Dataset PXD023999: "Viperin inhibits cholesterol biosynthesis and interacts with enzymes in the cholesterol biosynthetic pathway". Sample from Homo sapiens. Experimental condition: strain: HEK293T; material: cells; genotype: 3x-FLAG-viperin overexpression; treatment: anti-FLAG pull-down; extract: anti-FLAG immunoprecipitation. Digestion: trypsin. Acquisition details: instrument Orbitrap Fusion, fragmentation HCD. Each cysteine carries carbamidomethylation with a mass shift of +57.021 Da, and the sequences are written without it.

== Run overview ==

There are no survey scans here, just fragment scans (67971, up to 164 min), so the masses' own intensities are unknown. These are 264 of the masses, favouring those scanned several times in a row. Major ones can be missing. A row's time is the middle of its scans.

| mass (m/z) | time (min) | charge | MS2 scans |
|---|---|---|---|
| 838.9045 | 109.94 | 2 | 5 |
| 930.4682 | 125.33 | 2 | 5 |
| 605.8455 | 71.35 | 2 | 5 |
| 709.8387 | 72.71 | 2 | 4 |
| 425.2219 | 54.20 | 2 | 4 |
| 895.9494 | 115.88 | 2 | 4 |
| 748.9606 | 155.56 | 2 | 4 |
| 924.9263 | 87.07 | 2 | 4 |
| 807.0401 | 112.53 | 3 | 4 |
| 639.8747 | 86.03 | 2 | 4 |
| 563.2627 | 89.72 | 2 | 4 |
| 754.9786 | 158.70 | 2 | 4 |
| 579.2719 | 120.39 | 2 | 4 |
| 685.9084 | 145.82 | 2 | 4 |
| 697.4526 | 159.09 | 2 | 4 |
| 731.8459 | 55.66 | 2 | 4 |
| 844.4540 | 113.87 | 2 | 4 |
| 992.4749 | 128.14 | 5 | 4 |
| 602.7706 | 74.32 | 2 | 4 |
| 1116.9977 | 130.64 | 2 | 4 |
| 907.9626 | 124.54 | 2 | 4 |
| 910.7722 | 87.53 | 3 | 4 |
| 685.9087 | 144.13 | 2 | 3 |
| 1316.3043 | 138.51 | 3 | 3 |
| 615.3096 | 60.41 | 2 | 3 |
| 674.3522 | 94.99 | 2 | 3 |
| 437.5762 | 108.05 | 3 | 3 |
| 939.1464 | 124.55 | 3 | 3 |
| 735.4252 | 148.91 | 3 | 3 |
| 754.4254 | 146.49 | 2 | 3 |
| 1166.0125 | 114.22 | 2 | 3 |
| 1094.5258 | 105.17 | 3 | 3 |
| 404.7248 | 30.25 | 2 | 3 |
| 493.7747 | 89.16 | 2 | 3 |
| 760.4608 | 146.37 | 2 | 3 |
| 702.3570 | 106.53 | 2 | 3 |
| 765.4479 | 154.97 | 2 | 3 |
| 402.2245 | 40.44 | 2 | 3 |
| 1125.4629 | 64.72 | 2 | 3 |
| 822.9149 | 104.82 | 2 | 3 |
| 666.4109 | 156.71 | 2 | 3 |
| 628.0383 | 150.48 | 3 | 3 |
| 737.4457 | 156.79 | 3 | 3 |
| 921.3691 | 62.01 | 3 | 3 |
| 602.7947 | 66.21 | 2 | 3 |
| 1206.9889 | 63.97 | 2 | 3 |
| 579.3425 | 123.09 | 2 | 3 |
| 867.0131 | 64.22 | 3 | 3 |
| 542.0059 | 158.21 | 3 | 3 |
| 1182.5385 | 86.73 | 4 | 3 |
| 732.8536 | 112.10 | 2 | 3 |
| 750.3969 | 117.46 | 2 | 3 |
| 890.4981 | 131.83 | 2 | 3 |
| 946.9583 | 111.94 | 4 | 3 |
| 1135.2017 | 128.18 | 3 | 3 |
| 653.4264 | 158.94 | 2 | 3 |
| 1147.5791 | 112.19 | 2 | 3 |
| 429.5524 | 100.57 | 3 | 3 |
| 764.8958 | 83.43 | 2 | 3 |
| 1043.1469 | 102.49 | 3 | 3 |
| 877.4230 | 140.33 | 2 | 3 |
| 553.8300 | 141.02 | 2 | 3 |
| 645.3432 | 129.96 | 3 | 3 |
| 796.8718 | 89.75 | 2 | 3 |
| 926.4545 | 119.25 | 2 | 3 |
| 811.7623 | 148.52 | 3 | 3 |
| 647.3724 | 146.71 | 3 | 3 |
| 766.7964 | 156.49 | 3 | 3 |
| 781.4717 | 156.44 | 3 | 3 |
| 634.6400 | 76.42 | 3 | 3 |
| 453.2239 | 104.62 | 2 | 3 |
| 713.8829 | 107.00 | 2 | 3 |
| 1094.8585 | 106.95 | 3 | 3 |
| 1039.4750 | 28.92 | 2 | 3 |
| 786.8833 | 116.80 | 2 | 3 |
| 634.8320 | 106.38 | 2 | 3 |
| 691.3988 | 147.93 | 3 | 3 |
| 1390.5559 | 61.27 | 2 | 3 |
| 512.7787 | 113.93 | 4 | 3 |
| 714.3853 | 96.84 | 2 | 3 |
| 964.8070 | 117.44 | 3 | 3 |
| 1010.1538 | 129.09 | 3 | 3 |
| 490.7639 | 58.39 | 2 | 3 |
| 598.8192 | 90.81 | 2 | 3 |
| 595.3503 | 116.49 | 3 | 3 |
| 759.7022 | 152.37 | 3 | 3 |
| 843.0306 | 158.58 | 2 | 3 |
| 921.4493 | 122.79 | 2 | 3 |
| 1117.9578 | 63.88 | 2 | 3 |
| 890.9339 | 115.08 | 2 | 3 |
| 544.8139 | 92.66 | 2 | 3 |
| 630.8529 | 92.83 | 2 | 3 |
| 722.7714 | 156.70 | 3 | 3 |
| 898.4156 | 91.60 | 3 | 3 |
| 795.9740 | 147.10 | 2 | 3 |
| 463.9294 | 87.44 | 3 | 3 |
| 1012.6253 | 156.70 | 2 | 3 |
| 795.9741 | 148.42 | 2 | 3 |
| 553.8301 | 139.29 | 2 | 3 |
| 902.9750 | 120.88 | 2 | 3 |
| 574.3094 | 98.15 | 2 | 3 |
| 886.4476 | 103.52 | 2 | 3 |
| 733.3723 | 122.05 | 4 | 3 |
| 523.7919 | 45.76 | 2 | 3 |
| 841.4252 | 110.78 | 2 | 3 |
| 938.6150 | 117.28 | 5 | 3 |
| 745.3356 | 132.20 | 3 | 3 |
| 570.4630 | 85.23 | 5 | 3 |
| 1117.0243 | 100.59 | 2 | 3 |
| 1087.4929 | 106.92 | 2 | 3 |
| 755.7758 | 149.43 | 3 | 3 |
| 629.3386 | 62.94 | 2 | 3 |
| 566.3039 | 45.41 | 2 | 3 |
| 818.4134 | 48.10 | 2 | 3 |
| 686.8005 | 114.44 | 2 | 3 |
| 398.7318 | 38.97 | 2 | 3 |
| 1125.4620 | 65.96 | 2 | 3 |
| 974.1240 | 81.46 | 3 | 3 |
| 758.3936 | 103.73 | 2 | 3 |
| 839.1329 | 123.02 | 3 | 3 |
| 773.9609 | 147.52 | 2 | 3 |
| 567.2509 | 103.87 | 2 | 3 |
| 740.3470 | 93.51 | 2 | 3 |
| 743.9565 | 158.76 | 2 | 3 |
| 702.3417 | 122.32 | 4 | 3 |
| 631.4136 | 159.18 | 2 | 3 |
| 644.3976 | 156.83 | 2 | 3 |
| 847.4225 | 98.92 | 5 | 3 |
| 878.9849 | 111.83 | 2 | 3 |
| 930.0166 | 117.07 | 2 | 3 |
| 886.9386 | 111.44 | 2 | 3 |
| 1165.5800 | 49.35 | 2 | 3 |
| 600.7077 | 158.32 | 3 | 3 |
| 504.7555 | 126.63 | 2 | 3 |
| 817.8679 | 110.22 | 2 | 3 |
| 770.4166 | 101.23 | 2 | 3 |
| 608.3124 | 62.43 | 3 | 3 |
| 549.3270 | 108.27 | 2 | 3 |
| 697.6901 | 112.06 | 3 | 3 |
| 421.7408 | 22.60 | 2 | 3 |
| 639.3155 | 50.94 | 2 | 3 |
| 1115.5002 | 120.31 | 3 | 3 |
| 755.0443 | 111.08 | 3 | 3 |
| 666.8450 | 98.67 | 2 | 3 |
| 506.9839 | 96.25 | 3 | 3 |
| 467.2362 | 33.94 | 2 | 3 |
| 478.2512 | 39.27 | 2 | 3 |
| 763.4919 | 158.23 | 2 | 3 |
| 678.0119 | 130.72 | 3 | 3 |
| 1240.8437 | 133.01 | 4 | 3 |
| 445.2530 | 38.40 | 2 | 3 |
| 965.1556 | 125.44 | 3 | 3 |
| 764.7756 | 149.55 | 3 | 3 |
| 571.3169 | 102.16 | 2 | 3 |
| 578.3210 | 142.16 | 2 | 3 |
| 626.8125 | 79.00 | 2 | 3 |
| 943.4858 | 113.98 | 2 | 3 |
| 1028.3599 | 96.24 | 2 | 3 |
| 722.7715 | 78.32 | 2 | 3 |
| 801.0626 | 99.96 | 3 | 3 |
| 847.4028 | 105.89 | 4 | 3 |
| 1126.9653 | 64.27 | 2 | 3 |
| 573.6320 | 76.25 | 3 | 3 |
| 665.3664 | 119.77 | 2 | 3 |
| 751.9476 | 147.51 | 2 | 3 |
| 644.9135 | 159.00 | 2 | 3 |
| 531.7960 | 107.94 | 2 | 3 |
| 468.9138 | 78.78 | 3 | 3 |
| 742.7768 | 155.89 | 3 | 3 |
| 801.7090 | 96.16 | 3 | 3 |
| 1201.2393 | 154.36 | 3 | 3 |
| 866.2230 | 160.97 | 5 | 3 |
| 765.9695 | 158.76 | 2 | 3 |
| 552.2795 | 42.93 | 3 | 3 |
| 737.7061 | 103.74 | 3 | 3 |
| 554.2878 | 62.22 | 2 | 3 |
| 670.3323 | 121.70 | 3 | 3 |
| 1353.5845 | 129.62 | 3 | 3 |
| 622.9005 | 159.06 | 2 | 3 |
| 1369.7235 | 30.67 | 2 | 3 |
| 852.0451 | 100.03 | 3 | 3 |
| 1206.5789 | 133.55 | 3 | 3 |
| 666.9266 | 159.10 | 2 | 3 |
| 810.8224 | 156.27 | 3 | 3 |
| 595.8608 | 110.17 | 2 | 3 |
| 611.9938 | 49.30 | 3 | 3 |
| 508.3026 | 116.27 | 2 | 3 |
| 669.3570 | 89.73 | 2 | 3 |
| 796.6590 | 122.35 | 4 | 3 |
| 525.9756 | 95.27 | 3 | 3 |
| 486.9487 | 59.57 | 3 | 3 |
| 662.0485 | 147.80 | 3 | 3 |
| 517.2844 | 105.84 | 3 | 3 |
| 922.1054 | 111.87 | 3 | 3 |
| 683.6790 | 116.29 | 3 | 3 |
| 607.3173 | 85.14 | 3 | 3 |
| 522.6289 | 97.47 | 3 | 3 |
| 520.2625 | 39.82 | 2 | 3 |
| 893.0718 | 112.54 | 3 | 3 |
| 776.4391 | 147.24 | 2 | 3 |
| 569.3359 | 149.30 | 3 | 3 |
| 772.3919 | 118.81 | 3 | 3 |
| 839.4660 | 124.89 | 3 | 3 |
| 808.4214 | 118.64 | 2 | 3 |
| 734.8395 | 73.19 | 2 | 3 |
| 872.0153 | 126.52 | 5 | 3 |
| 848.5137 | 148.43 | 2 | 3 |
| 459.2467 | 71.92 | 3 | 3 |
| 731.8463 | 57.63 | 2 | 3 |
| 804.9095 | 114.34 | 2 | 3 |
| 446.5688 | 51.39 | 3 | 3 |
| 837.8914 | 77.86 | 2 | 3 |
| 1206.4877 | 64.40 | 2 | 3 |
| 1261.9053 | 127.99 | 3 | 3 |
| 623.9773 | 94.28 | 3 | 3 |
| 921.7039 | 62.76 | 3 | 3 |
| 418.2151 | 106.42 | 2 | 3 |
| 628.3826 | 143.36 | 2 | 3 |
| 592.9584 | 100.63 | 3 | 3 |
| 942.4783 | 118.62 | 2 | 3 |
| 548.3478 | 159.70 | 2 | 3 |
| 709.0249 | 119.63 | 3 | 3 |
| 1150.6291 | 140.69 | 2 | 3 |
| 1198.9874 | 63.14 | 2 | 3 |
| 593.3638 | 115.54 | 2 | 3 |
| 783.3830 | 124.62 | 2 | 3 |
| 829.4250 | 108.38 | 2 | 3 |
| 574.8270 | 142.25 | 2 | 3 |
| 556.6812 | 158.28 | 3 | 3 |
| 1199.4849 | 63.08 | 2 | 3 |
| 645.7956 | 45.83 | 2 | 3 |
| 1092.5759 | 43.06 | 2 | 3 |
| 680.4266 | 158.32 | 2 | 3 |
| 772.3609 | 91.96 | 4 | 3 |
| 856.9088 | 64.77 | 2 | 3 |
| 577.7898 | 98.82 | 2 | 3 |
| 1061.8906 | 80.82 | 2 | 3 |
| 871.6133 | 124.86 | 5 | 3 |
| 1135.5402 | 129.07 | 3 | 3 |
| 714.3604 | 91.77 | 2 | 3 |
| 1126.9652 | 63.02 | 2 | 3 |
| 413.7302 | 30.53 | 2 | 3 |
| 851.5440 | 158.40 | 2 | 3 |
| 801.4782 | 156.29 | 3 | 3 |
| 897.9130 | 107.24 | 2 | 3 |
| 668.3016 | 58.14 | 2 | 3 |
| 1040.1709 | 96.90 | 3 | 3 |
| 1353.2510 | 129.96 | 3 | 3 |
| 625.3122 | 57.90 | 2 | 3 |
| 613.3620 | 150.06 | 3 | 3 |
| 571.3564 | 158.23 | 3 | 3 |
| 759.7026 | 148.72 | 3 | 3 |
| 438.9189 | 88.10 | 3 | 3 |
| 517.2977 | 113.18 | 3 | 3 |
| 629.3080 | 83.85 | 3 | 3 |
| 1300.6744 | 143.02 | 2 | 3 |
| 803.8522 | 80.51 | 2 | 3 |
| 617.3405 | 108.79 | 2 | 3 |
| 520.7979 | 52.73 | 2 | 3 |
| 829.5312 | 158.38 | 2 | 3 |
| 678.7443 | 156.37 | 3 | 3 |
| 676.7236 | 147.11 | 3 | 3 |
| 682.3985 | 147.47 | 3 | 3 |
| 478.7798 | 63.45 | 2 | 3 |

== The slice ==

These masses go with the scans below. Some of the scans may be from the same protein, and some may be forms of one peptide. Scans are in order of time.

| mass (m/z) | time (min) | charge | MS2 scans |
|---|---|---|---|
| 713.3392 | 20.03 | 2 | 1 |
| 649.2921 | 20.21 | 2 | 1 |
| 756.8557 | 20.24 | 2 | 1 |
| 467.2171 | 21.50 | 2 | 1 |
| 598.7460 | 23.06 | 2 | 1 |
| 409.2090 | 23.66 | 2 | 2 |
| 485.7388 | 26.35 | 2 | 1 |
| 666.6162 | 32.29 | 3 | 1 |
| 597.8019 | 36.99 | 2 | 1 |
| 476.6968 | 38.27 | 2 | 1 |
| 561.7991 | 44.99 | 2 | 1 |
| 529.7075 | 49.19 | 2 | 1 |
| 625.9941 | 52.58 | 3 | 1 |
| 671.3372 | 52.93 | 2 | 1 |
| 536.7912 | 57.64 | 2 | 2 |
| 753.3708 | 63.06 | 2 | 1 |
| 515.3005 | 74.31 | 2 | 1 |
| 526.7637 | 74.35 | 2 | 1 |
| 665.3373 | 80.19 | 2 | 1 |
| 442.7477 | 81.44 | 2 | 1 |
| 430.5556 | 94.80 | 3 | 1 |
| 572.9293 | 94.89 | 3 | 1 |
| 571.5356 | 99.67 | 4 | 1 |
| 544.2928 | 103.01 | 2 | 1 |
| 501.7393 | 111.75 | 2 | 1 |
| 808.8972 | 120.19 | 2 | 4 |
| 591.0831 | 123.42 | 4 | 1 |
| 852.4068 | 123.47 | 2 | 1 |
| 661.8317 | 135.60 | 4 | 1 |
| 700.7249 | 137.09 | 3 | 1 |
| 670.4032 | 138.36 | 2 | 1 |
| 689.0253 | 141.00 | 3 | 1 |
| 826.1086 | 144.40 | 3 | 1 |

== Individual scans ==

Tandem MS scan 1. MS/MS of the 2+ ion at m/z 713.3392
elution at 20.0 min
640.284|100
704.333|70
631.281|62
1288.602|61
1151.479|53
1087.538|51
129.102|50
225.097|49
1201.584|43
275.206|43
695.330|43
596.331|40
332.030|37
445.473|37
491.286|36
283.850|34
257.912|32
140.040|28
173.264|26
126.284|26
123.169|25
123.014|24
What each peak is: y_2 +KK (275.206), y_4 +SE (491.286), y_9 (1087.538), y_10 +N (1201.584), y_11 +S (1288.602), b_2 +HS (225.097), b_10 (1151.479), b_11^2 +K (640.284), y_1-H2O (129.102), b_11-H2O^2 (631.281), p-H2O^2 (704.333)
Possible identities: {"HSNSEHKDSEKK": "99%"}

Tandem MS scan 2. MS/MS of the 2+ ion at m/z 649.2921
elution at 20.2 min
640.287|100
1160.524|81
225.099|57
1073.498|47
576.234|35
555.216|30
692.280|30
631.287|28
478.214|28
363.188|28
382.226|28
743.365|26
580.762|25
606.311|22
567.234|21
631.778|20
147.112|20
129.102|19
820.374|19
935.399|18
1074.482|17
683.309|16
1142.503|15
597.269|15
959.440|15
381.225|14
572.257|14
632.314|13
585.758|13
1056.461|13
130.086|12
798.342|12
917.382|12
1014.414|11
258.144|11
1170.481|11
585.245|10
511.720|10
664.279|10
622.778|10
Relative to scan 1, the neutral mass is about 128.09 Da lighter. Shared peaks include that scan's b_2. Moved by the same mass, divided by the ion's charge: that scan's b_11^2 to 576.234 (b_10^2 here), y_2 to 147.112 (y_1 here), y_4 to 363.188 (y_3 here), y_9 to 959.440 (y_8 here), y_10 to 1073.498 (y_9 here).
What each peak is: y_1 +K (147.112), y_3 +SE (363.188), y_4 +D (478.214), y_5 +K (606.311), y_6 +H (743.365), y_8 +SE (959.440), y_9 +N (1073.498), y_10 +S (1160.524), y_10^2 (580.762), b_2 +HS (225.099), b_5 +NSE (555.216), b_6 +H (692.280), b_7 +K (820.374), b_8 +D (935.399), b_9^2 +S (511.720), b_10^2 +E (576.234), y_1-H2O (129.102), y_1-NH3 (130.086), y_2-H2O (258.144), y_9-NH3 (1056.461), y_10-H2O (1142.503), y_10-NH3^2 (572.257), b_8-H2O (917.382), b_10-H2O^2 (567.234), a_6 (664.279), p-H2O^2 (640.287)
Possible identities: {"HSNSEHKDSEK": "99%"}

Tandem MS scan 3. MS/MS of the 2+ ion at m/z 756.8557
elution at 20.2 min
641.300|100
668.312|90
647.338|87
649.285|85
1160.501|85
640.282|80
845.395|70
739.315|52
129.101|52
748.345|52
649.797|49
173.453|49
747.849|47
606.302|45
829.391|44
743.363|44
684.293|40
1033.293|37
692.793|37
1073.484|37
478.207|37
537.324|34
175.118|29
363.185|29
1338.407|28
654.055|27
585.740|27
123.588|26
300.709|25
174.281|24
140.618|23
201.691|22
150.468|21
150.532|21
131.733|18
Compared with scan 2, this peptide measures about 215.13 Da heavier. The peaks in common include scan 2's y_3, y_4, y_5, y_6, y_9 and y_10.
What each peak is: y_3 +SEK (363.185), y_4 +D (478.207), y_5 +K (606.302), y_6 +H (743.363), y_9 +NSE (1073.484), y_10 +S (1160.501), y_11^2 +H (649.285), b_6 (641.300), y_1-H2O (129.101), y_11-H2O^2 (640.282), p-H2O^2 (747.849), p-NH3^2 (748.345)
Possible identities: {"SKHSNSEHKDSEK": "98%"}

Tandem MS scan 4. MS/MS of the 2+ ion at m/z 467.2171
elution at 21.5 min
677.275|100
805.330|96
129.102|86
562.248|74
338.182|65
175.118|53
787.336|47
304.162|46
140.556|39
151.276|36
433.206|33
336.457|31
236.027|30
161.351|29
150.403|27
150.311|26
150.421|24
What each peak is: y_1 +R (175.118), y_2 +E (304.162), y_3 +E (433.206), y_4 +E (562.248), y_5 +D (677.275), y_6 +Q (805.330)
Possible identities: {"KQDEEER": "99%"}

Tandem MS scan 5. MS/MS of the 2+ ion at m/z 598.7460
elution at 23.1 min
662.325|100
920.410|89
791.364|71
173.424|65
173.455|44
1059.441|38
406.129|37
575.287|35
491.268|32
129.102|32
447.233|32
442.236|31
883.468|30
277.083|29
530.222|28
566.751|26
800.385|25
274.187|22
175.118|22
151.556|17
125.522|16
What each peak is: y_1 +R (175.118), y_4 +SQG (447.233), y_5 +Q (575.287), y_6 +S (662.325), y_7 +E (791.364), y_8 +E (920.410), b_2 +M[+15.9949]E (277.083), b_3 +E (406.129), p-CH4SO^2 (566.751)
Possible identities: {"M[+15.9949]EEESQSQGR": "99%"}

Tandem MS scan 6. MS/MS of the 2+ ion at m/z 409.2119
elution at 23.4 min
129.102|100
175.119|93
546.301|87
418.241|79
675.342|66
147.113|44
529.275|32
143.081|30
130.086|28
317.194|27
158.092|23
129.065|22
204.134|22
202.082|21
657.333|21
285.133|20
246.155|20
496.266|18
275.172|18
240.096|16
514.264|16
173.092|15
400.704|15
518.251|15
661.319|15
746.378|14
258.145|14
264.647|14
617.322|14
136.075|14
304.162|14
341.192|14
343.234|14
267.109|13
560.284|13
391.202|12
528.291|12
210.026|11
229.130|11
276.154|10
What each peak is: y_1 +R (175.119), y_2 +A (246.155), y_3 +A (317.194), y_4 +T (418.241), y_5 +Q (546.301), y_6 +E (675.342), y_7 +A (746.378), b_2 +AA (143.081), y_1-NH3 (158.092), y_2-NH3 (229.130), y_5-H2O (528.291), y_5-NH3 (529.275), y_5-H2O^2 (264.647), y_6-H2O (657.333), internal-TA (173.092)
Possible identities: {"AAEQTAAR": "99%"}

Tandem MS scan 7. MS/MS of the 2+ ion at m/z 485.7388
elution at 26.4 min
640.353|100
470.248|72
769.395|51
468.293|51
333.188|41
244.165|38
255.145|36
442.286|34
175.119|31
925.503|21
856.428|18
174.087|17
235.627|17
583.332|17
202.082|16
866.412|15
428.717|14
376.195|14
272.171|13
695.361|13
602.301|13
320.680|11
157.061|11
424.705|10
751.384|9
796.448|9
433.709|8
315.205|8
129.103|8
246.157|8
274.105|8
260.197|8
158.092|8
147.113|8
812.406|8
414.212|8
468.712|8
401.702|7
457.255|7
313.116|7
What each peak is: y_1 +R (175.119), y_2 +A (246.157), y_3 +S (333.188), y_4 +H (470.248), y_4^2 (235.627), y_5 +L (583.332), y_6 +G (640.353), y_6^2 (320.680), y_7 +E (769.395), y_8 +S (856.428), y_8^2 (428.717), b_2 +NS (202.082), y_1-NH3 (158.092), y_7-H2O (751.384), y_7-H2O^2 (376.195), b_3-H2O (313.116), a_2 (174.087), internal-SEG (274.105)
Possible identities: {"NSEGLHSAR": "99%"}

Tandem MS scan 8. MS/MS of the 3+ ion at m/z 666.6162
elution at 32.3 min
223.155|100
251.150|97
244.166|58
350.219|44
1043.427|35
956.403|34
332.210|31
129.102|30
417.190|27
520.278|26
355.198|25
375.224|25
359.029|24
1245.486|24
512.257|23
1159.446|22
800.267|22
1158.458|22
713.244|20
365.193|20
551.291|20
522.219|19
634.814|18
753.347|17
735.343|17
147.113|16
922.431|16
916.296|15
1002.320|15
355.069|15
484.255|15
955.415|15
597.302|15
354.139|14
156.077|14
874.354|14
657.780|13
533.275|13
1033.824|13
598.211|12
What each peak is: y_1 +K (147.113), y_2 +P (244.166), y_5 +SHE (597.302), y_8 +DDE (956.403), y_9 +S (1043.427), y_9^2 (522.219), y_10 +D (1158.458), y_11 +S (1245.486), y_16^2 (874.354), b_2 +HI (251.150), b_3 +V (350.219), b_5 +SN (551.291), b_7 +DS (753.347), b_9 +SD (955.415), y_1-H2O (129.102), y_3-H2O (355.198), b_3-H2O (332.210), b_5-H2O (533.275), b_7-H2O (735.343), a_2 (223.155), internal-ESH (354.139)
Possible identities: {"HIVSNDSSDSDDESHEPK": "99%"}

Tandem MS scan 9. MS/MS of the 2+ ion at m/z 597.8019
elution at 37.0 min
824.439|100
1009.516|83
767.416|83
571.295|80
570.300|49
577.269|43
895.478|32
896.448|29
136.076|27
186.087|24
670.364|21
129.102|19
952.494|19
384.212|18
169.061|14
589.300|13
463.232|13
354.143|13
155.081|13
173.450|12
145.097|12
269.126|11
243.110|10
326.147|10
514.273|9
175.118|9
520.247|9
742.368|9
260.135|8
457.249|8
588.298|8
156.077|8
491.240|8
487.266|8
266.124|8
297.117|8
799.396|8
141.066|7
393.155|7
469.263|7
What each peak is: y_1 +R (175.118), y_4 +QGP (457.249), y_5 +G (514.273), y_6 +G (571.295), y_7 +V (670.364), y_8 +P (767.416), y_8^2 (384.212), y_9 +G (824.439), y_10 +A (895.478), y_11 +G (952.494), y_12 +G (1009.516), b_2 +GQ (186.087), b_3 +G (243.110), b_2-NH3 (169.061), b_5-NH3 (354.143), internal-GP (155.081)
Possible identities: {"GQGGAGPVGGQGPR": "99%"}

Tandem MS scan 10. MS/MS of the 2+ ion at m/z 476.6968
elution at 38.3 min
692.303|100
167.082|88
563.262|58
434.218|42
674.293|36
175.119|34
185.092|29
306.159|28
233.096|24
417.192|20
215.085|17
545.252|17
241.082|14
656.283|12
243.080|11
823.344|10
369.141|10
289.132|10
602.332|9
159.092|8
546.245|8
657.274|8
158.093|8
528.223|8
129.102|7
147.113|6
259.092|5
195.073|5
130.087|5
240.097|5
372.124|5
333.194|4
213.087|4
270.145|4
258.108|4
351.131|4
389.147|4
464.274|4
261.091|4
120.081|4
What each peak is: y_1 +R (175.119), y_2 +M (306.159), y_3 +Q (434.218), y_4 +E (563.262), y_5 +E (692.303), y_6 +M (823.344), b_2 +EM (261.091), y_1-NH3 (158.093), y_2-NH3 (289.132), y_3-NH3 (417.192), y_4-H2O (545.252), y_5-H2O (674.293), b_2-H2O (243.080), b_3-H2O (372.124), a_2 (233.096), internal-EQ-H2O (240.097), internal-EE-H2O (241.082), internal-EQ (258.108), internal-EE (259.092), internal-EQM (389.147)
Possible identities: {"EMEEQMR": "99%"}

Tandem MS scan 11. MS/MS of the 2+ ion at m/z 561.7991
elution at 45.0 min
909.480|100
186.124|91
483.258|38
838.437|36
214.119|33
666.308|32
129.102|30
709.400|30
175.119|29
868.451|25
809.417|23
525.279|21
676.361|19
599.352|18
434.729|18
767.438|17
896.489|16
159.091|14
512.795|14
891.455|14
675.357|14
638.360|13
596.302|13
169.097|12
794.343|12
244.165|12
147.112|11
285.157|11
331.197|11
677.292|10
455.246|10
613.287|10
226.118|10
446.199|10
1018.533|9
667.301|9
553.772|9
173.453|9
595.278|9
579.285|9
What each peak is: y_1 +K (147.112), y_2 +P (244.165), y_3 +S (331.197), y_5 +GH (525.279), y_6 +L (638.360), y_7 +A (709.400), y_8 +E (838.437), y_9 +A (909.480), y_9^2 (455.246), b_2 +NV (214.119), b_3 +A (285.157), y_1-H2O (129.102), y_9-H2O (891.455), a_2 (186.124)
Possible identities: {"NVAEALGHSPK": "99%"}

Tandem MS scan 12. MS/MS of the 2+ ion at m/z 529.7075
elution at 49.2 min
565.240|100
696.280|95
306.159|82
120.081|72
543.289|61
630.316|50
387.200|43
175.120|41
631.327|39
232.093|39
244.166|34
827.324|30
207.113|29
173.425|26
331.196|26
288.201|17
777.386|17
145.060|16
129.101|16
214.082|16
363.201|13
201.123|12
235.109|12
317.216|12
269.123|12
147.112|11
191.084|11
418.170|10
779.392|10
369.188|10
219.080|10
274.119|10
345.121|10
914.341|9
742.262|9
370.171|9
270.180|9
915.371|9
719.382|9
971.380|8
What each peak is: y_1 +R (175.120), y_2 +M (306.159), y_5 +GSD (565.240), y_6 +M (696.280), y_7 +M (827.324), y_8 +S (914.341), y_9 +G (971.380), b_2 +SG (145.060), b_3 +S (232.093), y_5-H2O^2 (274.119), b_3-H2O (214.082), b_4-H2O (345.121), internal-SM-CO (191.084), internal-SM (219.080)
Possible identities: {"SGSMMGSDMR": "99%"}

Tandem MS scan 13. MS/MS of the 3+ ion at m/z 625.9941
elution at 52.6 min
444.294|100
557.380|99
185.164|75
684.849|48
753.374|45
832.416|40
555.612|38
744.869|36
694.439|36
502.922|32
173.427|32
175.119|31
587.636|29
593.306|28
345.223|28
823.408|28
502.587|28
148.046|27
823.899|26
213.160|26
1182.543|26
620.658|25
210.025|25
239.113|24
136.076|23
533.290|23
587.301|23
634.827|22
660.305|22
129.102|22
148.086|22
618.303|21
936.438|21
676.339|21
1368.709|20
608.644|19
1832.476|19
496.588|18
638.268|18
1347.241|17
What each peak is: y_1 +R (175.119), y_3 +VA (345.223), y_4 +V (444.294), y_5 +L (557.380), y_6 +H (694.439), y_9^2 +EQN (533.290), y_12 +TSD (1368.709), y_12^2 (684.849), y_13^2 +H (753.374), y_15^2 +GT (832.416), b_2 +VL (213.160), b_11 (1182.543), b_12^2 +H (660.305), y_12-NH3^2 (676.339), y_13-NH3^2 (744.869), y_15-H2O^2 (823.408), y_15-NH3^2 (823.899), a_2 (185.164), internal-TH (239.113)
Possible identities: {"VLGTHTSDEQNHLVVAR": "99%"}

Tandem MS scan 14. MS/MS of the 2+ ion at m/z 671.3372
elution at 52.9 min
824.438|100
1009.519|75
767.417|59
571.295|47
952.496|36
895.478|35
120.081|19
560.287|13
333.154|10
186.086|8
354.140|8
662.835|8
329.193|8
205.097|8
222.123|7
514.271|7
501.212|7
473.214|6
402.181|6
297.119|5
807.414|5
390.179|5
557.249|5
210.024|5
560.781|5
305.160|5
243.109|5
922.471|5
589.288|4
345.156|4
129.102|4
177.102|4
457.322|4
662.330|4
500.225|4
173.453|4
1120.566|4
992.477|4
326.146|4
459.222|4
Against scan 9, the neutral mass is about 147.07 Da heavier. The peaks in common include that scan's y_5, y_6, y_8, y_9, y_10, y_11 and y_12. Shifted by that mass: scan 9's b_2 to 333.154 (b_3 here), b_3 to 390.179 (b_4 here).
What each peak is: y_3 +GPR (329.193), y_5 +GQ (514.271), y_6 +G (571.295), y_8 +PV (767.417), y_9 +G (824.438), y_10 +A (895.478), y_11 +G (952.496), y_12 +G (1009.519), b_2 +FG (205.097), b_3 +Q (333.154), b_4 +G (390.179), y_9-NH3 (807.414), y_13-NH3^2 (560.781), y_14-NH3^2 (589.288), b_6-H2O (500.225), b_6-NH3 (501.212), b_7-H2O (557.249), a_2 (177.102), a_3 (305.160), p-H2O^2 (662.330), internal-GQ (186.086), internal-GQG (243.109), imm F (120.081)
Possible identities: {"FGQGGAGPVGGQGPR": "99%"}

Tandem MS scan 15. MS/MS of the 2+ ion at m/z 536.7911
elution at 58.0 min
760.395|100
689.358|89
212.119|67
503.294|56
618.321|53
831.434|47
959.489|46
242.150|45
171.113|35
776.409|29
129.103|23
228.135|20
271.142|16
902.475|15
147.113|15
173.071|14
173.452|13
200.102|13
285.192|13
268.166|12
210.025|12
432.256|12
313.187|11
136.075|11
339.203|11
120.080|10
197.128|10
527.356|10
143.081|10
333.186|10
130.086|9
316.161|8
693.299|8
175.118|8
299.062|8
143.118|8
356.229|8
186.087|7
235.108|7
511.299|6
What each peak is: y_1 +R (175.118), y_3 +TG (333.186), y_4 +V (432.256), y_5 +A (503.294), y_6 +D (618.321), y_7 +A (689.358), y_8 +A (760.395), y_9 +A (831.434), y_10 +A (902.475), y_11 +G (959.489), b_2 +LG (171.113), b_3 +A (242.150), b_4 +A (313.187), y_3-NH3 (316.161), a_2 (143.118), a_4 (285.192), internal-AA (143.081), internal-GAA (200.102), internal-GAAA (271.142)
Possible identities: {"LGAAAADAVTGR": "99%"}

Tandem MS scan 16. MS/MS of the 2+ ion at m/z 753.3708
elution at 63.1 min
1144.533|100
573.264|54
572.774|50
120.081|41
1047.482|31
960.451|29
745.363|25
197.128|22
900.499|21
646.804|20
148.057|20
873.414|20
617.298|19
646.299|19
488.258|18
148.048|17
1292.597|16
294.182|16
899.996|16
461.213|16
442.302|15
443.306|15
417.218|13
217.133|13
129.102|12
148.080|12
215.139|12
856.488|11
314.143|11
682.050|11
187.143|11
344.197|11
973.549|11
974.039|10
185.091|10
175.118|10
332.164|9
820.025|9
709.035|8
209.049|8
What each peak is: y_1 +R (175.118), y_3 +QN (417.218), y_4 +A (488.258), y_5 +E (617.298), y_6 +Q (745.363), y_7 +Q (873.414), y_8 +S (960.451), y_9 +S (1047.482), y_10 +P (1144.533), y_10^2 (572.774), y_11^2 +F (646.299), b_2 +IT (215.139), b_2-H2O (197.128), b_3-H2O (344.197), a_2 (187.143), internal-PS (185.091), internal-AQN (314.143), imm F (120.081), y_11^2 13C (646.804)
Possible identities: {"ITFPSSQQEAQNR": "99%"}

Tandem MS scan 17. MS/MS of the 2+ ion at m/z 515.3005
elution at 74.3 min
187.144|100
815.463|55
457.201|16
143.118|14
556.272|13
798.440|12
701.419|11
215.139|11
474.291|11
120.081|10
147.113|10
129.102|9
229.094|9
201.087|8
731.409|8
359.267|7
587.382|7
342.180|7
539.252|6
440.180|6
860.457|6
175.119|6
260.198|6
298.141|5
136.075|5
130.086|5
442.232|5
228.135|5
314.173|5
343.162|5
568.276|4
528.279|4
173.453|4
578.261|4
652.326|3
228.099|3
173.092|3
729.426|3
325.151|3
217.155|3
What each peak is: y_1 +K (147.113), y_2 +I (260.198), y_3 +V (359.267), y_4 +D (474.291), y_5 +I (587.382), y_6 +N (701.419), y_7 +N (815.463), b_2 +TL (215.139), y_1-H2O (129.102), y_1-NH3 (130.086), y_7-NH3 (798.440), a_2 (187.144), internal-LN (228.135), internal-NN (229.094), internal-LNN (342.180), internal-NID (343.162), internal-NIDV (442.232), internal-NNID (457.201)
Possible identities: {"TLNNIDVIK": "99%"}

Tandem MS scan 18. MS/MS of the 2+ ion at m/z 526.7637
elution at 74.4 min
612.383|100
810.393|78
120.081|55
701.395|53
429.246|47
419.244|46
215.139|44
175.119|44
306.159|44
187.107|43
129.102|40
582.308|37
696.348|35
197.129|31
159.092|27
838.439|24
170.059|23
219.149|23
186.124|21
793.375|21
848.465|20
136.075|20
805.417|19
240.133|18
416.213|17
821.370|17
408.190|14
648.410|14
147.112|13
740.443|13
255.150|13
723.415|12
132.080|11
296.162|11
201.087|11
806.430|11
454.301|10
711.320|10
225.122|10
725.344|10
What each peak is: y_1 +R (175.119), y_2 +M (306.159), y_3 +I (419.244), y_4 +Y (582.308), y_5 +N (696.348), y_6 +N (810.393), b_2-H2O (225.122), a_2 (215.139), imm Y (136.075)
Possible identities: {"ELNNYIMR": "99%"}

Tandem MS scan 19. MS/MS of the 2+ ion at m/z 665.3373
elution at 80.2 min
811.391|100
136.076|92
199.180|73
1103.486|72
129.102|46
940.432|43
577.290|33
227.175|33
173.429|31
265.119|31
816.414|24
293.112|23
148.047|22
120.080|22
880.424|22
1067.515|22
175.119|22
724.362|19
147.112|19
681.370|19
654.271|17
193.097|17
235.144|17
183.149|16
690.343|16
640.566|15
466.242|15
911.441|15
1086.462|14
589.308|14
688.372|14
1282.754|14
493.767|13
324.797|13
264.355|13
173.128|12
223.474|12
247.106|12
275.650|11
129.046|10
What each peak is: y_1 +K (147.112), y_5 (577.290), y_6 +F (724.362), y_7 +S (811.391), y_8 +E (940.432), y_9 +Y (1103.486), b_2 +LL (227.175), y_1-H2O (129.102), y_9-NH3 (1086.462), a_2 (199.180), internal-YE-CO (265.119), internal-YE (293.112), imm F (120.080), imm Y (136.076)
Possible identities: {"LLYESFSNQTK": "99%"}

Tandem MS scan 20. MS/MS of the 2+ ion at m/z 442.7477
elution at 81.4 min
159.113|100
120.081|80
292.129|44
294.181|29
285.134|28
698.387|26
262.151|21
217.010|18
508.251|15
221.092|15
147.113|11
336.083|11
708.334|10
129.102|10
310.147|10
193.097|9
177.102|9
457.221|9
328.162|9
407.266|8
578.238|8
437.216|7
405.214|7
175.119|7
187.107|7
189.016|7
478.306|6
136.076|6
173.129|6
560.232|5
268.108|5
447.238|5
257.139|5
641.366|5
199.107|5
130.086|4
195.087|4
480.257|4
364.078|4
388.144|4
What each peak is: y_1 +K (147.113), y_2 +F (294.181), y_3 +I (407.266), y_4 +A (478.306), y_5 +Y (641.366), y_6 +G (698.387), b_2 +SV (187.107), y_1-H2O (129.102), y_1-NH3 (130.086), a_2 (159.113), internal-GY-CO (193.097), internal-GY (221.092), internal-GYA (292.129), internal-GYAI (405.214), imm F (120.081), imm Y (136.076)
Possible identities: {"SVGYAIFK": "99%"}

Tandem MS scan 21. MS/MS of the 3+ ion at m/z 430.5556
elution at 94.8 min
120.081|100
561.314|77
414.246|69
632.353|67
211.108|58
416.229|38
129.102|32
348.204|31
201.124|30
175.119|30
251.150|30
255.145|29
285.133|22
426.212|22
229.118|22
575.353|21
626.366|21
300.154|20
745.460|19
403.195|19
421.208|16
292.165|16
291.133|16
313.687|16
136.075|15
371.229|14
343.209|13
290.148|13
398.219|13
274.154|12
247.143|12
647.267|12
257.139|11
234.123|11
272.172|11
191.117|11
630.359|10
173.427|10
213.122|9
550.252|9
What each peak is: y_3 +HFL (416.229), y_5 +PL (626.366), y_5^2 (313.687), b_2 +KY (292.165), b_3 +E (421.208), b_3^2 (211.108), b_4 +E (550.252), y_3-H2O (398.219), b_2-H2O (274.154), b_3-H2O (403.195), b_5-NH3 (647.267), internal-PLH (348.204), imm F (120.081), imm Y (136.075)
Possible identities: {"KYEENPLHFL": "99%"}

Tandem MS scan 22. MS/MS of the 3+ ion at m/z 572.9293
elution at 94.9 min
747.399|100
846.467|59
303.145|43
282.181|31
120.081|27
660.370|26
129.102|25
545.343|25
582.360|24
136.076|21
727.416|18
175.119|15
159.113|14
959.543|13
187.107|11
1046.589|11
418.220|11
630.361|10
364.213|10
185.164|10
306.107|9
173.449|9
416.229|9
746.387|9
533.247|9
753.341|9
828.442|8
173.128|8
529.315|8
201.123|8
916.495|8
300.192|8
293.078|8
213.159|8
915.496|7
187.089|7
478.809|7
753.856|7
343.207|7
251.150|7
What each peak is: y_2 +HF (303.145), y_3 +I (416.229), y_4 +I (529.315), y_5 +T (630.361), y_6 +P (727.416), y_6^2 (364.213), y_12^2 (753.341), imm F (120.081)
Possible identities: {"NPDMEKDCPTIIHF": "90%"}

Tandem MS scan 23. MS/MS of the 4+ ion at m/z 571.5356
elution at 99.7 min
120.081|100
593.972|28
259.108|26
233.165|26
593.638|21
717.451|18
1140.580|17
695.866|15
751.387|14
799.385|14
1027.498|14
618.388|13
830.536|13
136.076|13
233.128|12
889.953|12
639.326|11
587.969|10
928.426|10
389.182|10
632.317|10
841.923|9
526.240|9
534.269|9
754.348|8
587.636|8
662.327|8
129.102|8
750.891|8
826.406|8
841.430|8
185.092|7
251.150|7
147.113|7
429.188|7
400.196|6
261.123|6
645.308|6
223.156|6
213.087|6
What each peak is: y_1 +K (147.113), y_4 +YSH (534.269), y_5 +Q (662.327), y_6 +H (799.385), y_6^2 (400.196), y_7 +E (928.426), y_8 +V (1027.498), y_9 +I (1140.580), y_11^2 +HI (695.866), y_13^2 +YQ (841.430), y_14^2 +P (889.953), y_14^3 (593.638), y_1-H2O (129.102), y_12-H2O^2 (750.891), y_12-NH3^2 (751.387), b_2-H2O (259.108), internal-DP-CO (185.092), internal-DP (213.087), internal-HI-CO (223.156), internal-PY-CO (233.128), internal-HI (251.150), internal-PY (261.123), internal-PYQ (389.182), internal-YQH (429.188), internal-PYQH (526.240), internal-PYQHI (639.326), imm F (120.081), imm Y (136.076), y_14^3 13C (593.972)
Possible identities: {"[+42.0106]-SFIDPYQHIIVEHQYSHK": "99%"}

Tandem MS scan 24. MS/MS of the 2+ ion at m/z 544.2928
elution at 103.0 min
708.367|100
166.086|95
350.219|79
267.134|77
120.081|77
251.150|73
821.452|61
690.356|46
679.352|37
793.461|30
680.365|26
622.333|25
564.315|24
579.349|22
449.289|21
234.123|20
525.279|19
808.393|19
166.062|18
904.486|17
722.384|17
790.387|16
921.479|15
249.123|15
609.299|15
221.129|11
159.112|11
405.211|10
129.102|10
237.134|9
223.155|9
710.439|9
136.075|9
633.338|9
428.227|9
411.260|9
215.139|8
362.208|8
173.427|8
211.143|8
What each peak is: y_1 +F (166.086), y_2 +T (267.134), b_2 +IH (251.150), b_3 +V (350.219), b_4 +V (449.289), b_5 +D (564.315), b_7 +SG (708.367), b_8 +L (821.452), y_2-H2O (249.123), y_3-H2O (362.208), b_6-H2O (633.338), b_7-H2O (690.356), b_9-H2O (904.486), a_2 (223.155), a_8 (793.461), internal-LT (215.139), internal-HV (237.134), imm F (120.081)
Possible identities: {"IHVVDSGLTF": "99%"}

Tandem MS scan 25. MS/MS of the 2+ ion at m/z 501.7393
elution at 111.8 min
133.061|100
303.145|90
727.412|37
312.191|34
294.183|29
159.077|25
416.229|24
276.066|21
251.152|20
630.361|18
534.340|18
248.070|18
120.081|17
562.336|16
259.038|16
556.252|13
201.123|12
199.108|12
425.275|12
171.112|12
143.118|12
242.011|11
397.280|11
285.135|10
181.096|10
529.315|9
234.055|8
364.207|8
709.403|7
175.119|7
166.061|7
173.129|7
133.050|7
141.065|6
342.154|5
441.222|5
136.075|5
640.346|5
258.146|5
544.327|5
Against scan 22, this peptide measures about 714.30 Da lighter. Shared peaks include that scan's y_2, y_3, y_4, y_5, y_6 and y_6^2.
What each peak is: y_2 +HF (303.145), y_3 +I (416.229), y_4 +I (529.315), y_5 +T (630.361), y_6 +P (727.412), y_6^2 (364.207), b_2 +DC (276.066), y_2-H2O (285.135), y_6-H2O (709.403), a_2 (248.070), internal-PTI-H2O (294.183), internal-PTI (312.191), internal-PTII (425.275), internal-PTIIH (562.336), imm F (120.081)
Possible identities: {"DCPTIIHF": "99%"}

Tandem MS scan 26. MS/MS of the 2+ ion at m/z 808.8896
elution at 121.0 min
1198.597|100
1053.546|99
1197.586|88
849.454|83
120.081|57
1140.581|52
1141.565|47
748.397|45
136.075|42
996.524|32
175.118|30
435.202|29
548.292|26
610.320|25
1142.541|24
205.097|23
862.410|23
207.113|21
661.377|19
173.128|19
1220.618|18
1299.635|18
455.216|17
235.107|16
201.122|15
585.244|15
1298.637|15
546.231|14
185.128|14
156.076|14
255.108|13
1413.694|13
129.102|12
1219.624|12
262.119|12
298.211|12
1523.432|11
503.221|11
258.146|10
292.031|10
What each peak is: y_1 +R (175.118), y_3 +ME (435.202), y_4 +L (548.292), y_5 +L (661.377), y_6 +S (748.397), y_7 +T (849.454), y_8 +F (996.524), y_9 +G (1053.546), y_10 +S (1140.581), y_11 +G (1197.586), y_12 +T (1298.637), b_2 +FG (205.097), b_3 +G (262.119), b_7-H2O (546.231), internal-SL-CO (173.128), internal-SL (201.122), imm F (120.081), y_11 13C (1198.597), y_12 13C (1299.635)
Possible identities: {"FGGGTGSGFTSLLMER": "99%"}

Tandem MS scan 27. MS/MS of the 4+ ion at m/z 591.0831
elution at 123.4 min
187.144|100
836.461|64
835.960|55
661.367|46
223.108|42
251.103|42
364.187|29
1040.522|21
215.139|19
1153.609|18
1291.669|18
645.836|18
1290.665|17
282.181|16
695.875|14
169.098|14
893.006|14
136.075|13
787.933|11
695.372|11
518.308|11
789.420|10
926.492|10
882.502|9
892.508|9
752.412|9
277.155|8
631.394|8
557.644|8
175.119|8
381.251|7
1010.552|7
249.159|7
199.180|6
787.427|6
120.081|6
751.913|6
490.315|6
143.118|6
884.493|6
What each peak is: y_1 +R (175.119), y_5 (661.367), y_6 +Q (789.420), y_7 +H (926.492), y_8 +N (1040.522), y_9 +I (1153.609), y_10 +H (1290.665), y_10^2 (645.836), y_11^2 +V (695.372), y_12^2 +I (751.913), y_13^2 +A (787.427), y_14^2 +P (835.960), y_14^3 (557.644), y_15^2 +L (892.508), b_2 +TL (215.139), a_2 (187.144), internal-PA (169.098), internal-SY-CO (223.108), internal-YL-CO (249.159), internal-SY (251.103), internal-YL (277.155), internal-LPA (282.181), internal-LSY (364.187), internal-PAIV (381.251), internal-PAIVH (518.308), internal-PAIVHI (631.394), imm F (120.081), imm Y (136.075), y_11^2 13C (695.875), y_12^2 13C (752.412), y_13^2 13C (787.933), y_14^2 13C (836.461), y_15^2 13C (893.006), y_10 13C (1291.669)
Possible identities: {"TLSYLLPAIVHINHQPFLER": "99%"}

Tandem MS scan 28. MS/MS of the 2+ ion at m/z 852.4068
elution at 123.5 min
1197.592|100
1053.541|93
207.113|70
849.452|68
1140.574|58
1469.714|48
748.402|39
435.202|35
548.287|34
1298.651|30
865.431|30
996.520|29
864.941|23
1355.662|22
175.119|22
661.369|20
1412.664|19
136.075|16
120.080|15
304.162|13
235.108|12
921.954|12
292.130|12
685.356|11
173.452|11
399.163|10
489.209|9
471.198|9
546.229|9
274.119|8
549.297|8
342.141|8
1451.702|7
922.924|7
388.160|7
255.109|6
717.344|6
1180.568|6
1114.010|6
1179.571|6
Relative to scan 26, this peptide measures about 87.03 Da heavier. The peaks in common include that scan's y_5, y_6, y_7, y_8, y_9, y_10, y_11 and y_12. Shifted by that mass: scan 26's b_2 to 292.130 (b_3 here).
What each peak is: y_1 +R (175.119), y_2 +E (304.162), y_3 +M (435.202), y_4 +L (548.287), y_5 +L (661.369), y_6 +S (748.402), y_7 +T (849.452), y_8 +F (996.520), y_9 +G (1053.541), y_10 +S (1140.574), y_11 +G (1197.592), y_12 +T (1298.651), y_13 +G (1355.662), y_15 +GG (1469.714), b_2 +SF (235.108), b_3 +G (292.130), y_11-NH3 (1180.568), y_15-H2O (1451.702), b_3-H2O (274.119), b_5-H2O (388.160), b_6-H2O (489.209), b_7-H2O (546.229), a_2 (207.113), imm F (120.080)
Possible identities: {"SFGGGTGSGFTSLLMER": "99%"}

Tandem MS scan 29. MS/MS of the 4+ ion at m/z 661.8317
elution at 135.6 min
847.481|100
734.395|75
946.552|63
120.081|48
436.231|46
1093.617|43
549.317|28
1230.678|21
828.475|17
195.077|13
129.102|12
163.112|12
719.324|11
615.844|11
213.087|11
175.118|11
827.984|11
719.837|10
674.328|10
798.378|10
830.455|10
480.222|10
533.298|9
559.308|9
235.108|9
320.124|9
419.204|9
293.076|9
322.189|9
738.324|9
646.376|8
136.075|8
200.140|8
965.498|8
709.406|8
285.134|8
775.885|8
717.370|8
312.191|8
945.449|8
What each peak is: y_1 +R (175.118), y_2 +F (322.189), y_3 +N (436.231), y_4 +I (549.317), y_6 +AN (734.395), y_7 +L (847.481), y_8 +V (946.552), y_9 +F (1093.617), y_10 +H (1230.678), y_10^2 (615.844), y_14^2 (827.984), y_16^2 +DC (965.498), y_3-NH3 (419.204), y_6-NH3 (717.370), y_7-NH3 (830.455), b_2-NH3 (195.077), internal-PD (213.087), internal-HF (285.134), internal-PTI (312.191), internal-PTIIHF (709.406), imm F (120.081)
Possible identities: {"NPDMEKDCPTIIHFVLANINFR": "99%"}

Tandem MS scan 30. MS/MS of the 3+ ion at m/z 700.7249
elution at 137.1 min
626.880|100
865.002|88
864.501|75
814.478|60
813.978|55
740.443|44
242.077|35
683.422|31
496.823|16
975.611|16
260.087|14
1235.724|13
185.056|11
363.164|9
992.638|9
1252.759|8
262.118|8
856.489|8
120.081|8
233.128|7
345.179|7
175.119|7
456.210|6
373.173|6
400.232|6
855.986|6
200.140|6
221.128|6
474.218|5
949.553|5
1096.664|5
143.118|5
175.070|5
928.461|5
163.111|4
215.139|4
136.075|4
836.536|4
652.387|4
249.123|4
What each peak is: y_1 +R (175.119), y_3 +PQ (400.232), y_8 (992.638), y_8^2 (496.823), y_10 +PY (1252.759), y_10^2 (626.880), y_11^2 +L (683.422), y_12^2 +N (740.443), y_13^2 +F (813.978), y_14^2 +T (864.501), y_16^2 +GL (949.553), b_3 +DSG (260.087), b_4 +L (373.173), b_5 +T (474.218), y_5-NH3 (652.387), y_8-NH3 (975.611), y_10-NH3 (1235.724), y_14-NH3^2 (855.986), b_2-H2O (185.056), b_3-H2O (242.077), b_5-H2O (456.210), a_2 (175.070), a_4 (345.179), internal-LT (215.139), internal-TF-CO (221.128), internal-TF (249.123), internal-FN (262.118), internal-TFN (363.164), imm F (120.081), imm Y (136.075), y_13^2 13C (814.478), y_14-NH3^2 13C (856.489), y_14^2 13C (865.002)
Possible identities: {"DSGLTFNLPYPLILRPQR": "99%"}

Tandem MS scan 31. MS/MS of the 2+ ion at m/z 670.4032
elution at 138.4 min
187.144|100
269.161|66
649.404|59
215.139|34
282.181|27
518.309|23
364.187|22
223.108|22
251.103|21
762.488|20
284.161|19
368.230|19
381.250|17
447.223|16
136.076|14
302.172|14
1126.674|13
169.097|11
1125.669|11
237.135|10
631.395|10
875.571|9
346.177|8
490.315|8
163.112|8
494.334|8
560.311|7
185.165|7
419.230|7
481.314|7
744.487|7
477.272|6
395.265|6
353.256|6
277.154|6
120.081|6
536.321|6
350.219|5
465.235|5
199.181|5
What each peak is: y_2 +HI (269.161), y_3 +V (368.230), y_4 +I (481.314), y_6 +PA (649.404), y_7 +L (762.488), y_8 +L (875.571), y_10 +SY (1125.669), b_2 +TL (215.139), b_3 +S (302.172), b_4 +Y (465.235), y_3-H2O (350.219), b_3-H2O (284.161), b_4-H2O (447.223), b_5-H2O (560.311), a_2 (187.144), internal-PA (169.097), internal-SY-CO (223.108), internal-VH (237.135), internal-SY (251.103), internal-YL (277.154), internal-LPA (282.181), internal-LSY-H2O (346.177), internal-LSY (364.187), internal-PAIV (381.250), internal-LLPA (395.265), internal-LSYL (477.272), internal-PAIVH (518.309), imm Y (136.076), y_10 13C (1126.674)
Possible identities: {"TLSYLLPAIVHI": "99%"}

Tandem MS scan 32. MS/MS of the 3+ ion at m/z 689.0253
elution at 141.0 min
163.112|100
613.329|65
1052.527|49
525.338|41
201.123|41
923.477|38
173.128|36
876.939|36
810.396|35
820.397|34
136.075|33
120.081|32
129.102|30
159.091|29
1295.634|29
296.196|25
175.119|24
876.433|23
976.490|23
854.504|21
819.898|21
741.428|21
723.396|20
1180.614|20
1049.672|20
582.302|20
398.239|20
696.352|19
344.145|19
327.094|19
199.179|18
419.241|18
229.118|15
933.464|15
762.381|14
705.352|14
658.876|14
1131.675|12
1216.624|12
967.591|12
Against scan 18, the neutral mass is about 1012.54 Da heavier. Recurring here: scan 18's y_1, y_3, y_4, y_5 and y_6.
What each peak is: y_1 +R (175.119), y_3 +IM (419.241), y_4 +Y (582.302), y_5 +N (696.352), y_6 +N (810.396), y_7 +L (923.477), y_8 +E (1052.527), y_9 +K (1180.614), y_10 +D (1295.634), y_12^2 +DL (762.381), y_13^2 +D (819.898), y_14^2 +L (876.433), y_16^2 +SL (976.490), b_2 +IS (201.123), b_3-H2O (296.196), a_2 (173.128), internal-LD (229.118), internal-LDD (344.145), imm Y (136.075), y_13^2 13C (820.397), y_14^2 13C (876.939)
Possible identities: {"ISLLDDLDKELNNYIMR": "99%"}

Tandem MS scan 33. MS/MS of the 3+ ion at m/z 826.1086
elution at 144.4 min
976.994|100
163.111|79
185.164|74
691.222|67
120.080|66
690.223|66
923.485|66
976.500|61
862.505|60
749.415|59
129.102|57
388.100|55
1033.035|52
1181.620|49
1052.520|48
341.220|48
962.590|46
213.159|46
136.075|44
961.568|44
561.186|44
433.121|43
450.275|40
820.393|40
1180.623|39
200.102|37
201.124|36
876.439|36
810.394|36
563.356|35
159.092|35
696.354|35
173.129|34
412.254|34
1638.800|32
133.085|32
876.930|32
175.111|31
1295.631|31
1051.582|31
Compared with scan 32, this peptide measures about 411.25 Da heavier. Recurring here: scan 32's y_5, y_6, y_7, y_8, y_9, y_10, y_14^2 and y_16^2.
What each peak is: y_5 (696.354), y_6 +N (810.394), y_7 +L (923.485), y_8 +E (1052.520), y_9 +K (1180.623), y_10 +D (1295.631), y_13 +DDL (1638.800), y_14^2 +L (876.439), y_16^2 +SL (976.500), y_17^2 +I (1033.035), b_2 +IV (213.159), b_3 +Q (341.220), b_4 +A (412.254), b_10-NH3 (1051.582), a_2 (185.164), imm Y (136.075), y_16^2 13C (976.994), y_9 13C (1181.620)
Possible identities: {"IVQAISLLDDLDKELNNYIMR": "99%"}

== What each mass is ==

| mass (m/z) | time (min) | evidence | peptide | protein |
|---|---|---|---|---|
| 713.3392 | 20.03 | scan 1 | HSNSEHKDSEKK | TOP1 |
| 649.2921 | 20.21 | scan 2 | HSNSEHKDSEK | TOP1 |
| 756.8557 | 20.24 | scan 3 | SKHSNSEHKDSEK | TOP1 |
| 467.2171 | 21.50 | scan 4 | KQDEEER | CTR9 |
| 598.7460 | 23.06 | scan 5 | M[+15.9949]EEESQSQGR | SMC1A |
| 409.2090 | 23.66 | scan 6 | AAEQTAAR | EXOSC10 |
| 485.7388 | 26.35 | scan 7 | NSEGLHSAR | PLA2G4A |
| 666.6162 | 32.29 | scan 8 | HIVSNDSSDSDDESHEPK | PLA2G4A |
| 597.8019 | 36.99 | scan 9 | GQGGAGPVGGQGPR | SFPQ |
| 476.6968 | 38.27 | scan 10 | EMEEQMR | SFPQ |
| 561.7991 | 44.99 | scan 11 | NVAEALGHSPK | IRF2BP1 |
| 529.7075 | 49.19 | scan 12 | SGSMMGSDMR | SFPQ |
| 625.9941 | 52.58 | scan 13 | VLGTHTSDEQNHLVVAR | RBBP7 |
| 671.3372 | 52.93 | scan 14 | FGQGGAGPVGGQGPR | SFPQ |
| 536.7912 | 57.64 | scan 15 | LGAAAADAVTGR | WNK1 |
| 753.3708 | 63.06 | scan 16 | ITFPSSQQEAQNR | CHTF18 |
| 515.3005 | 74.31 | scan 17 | TLNNIDVIK | PLA2G4A |
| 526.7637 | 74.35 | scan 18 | ELNNYIMR | NOP58 |
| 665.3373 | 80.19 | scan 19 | LLYESFSNQTK | VPS13D |
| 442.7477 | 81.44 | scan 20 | SVGYAIFK | NOP58 |
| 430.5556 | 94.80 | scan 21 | KYEENPLHFL | PLA2G4A |
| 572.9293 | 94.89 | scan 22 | NPDMEKDCPTIIHF | PLA2G4A |
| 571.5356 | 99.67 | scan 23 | [+42.0106]-SFIDPYQHIIVEHQYSHK | PLA2G4A |
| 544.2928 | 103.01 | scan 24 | IHVVDSGLTF | PLA2G4A |
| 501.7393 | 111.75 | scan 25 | DCPTIIHF | PLA2G4A |
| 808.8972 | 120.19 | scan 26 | FGGGTGSGFTSLLMER | TUBA1B (or a close relative) |
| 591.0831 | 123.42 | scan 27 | TLSYLLPAIVHINHQPFLER | DDX5 |
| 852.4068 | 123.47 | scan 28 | SFGGGTGSGFTSLLMER | TUBA1B (or a close relative) |
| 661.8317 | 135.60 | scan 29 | NPDMEKDCPTIIHFVLANINFR | PLA2G4A |
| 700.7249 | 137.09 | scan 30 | DSGLTFNLPYPLILRPQR | PLA2G4A |
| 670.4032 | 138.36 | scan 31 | TLSYLLPAIVHI | DDX5 |
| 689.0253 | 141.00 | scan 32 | ISLLDDLDKELNNYIMR | NOP58 |
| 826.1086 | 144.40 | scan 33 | IVQAISLLDDLDKELNNYIMR | NOP58 |

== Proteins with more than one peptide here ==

- Scans 1, 2 and 3: 3 peptides of DNA topoisomerase 1 (TOP1, P11387). These scans cover residues 47-60 of its 765 residues.
- Scans 7, 8, 17, 21, 22, 23, 24, 25, 29 and 30: 10 peptides of Cytosolic phospholipase A2 (PLA2G4A, P47712). These scans cover residues 2-19, 177-185, 380-389, 428-445, 545-566, 627-648 and 701-709 of its 749 residues.
- Scans 9, 10, 12 and 14: 4 peptides of Splicing factor, proline- and glutamine-rich (SFPQ, P23246). These scans cover residues 584-590, 654-663 and 667-681 of its 707 residues.
- Scans 18, 20, 32 and 33: 4 peptides of Nucleolar protein 58 (NOP58, Q9Y2X3). These scans cover residues 8-15 and 162-182 of its 529 residues.
- Scans 26 and 28: 2 peptides of Tubulin alpha-1B chain (TUBA1B, P68363). These scans cover residues 140-156 of its 451 residues. Each could also come from a close relative.
- Scans 27 and 31: 2 peptides of Probable ATP-dependent RNA helicase DDX5 (DDX5, P17844). These scans cover residues 145-164 of its 614 residues.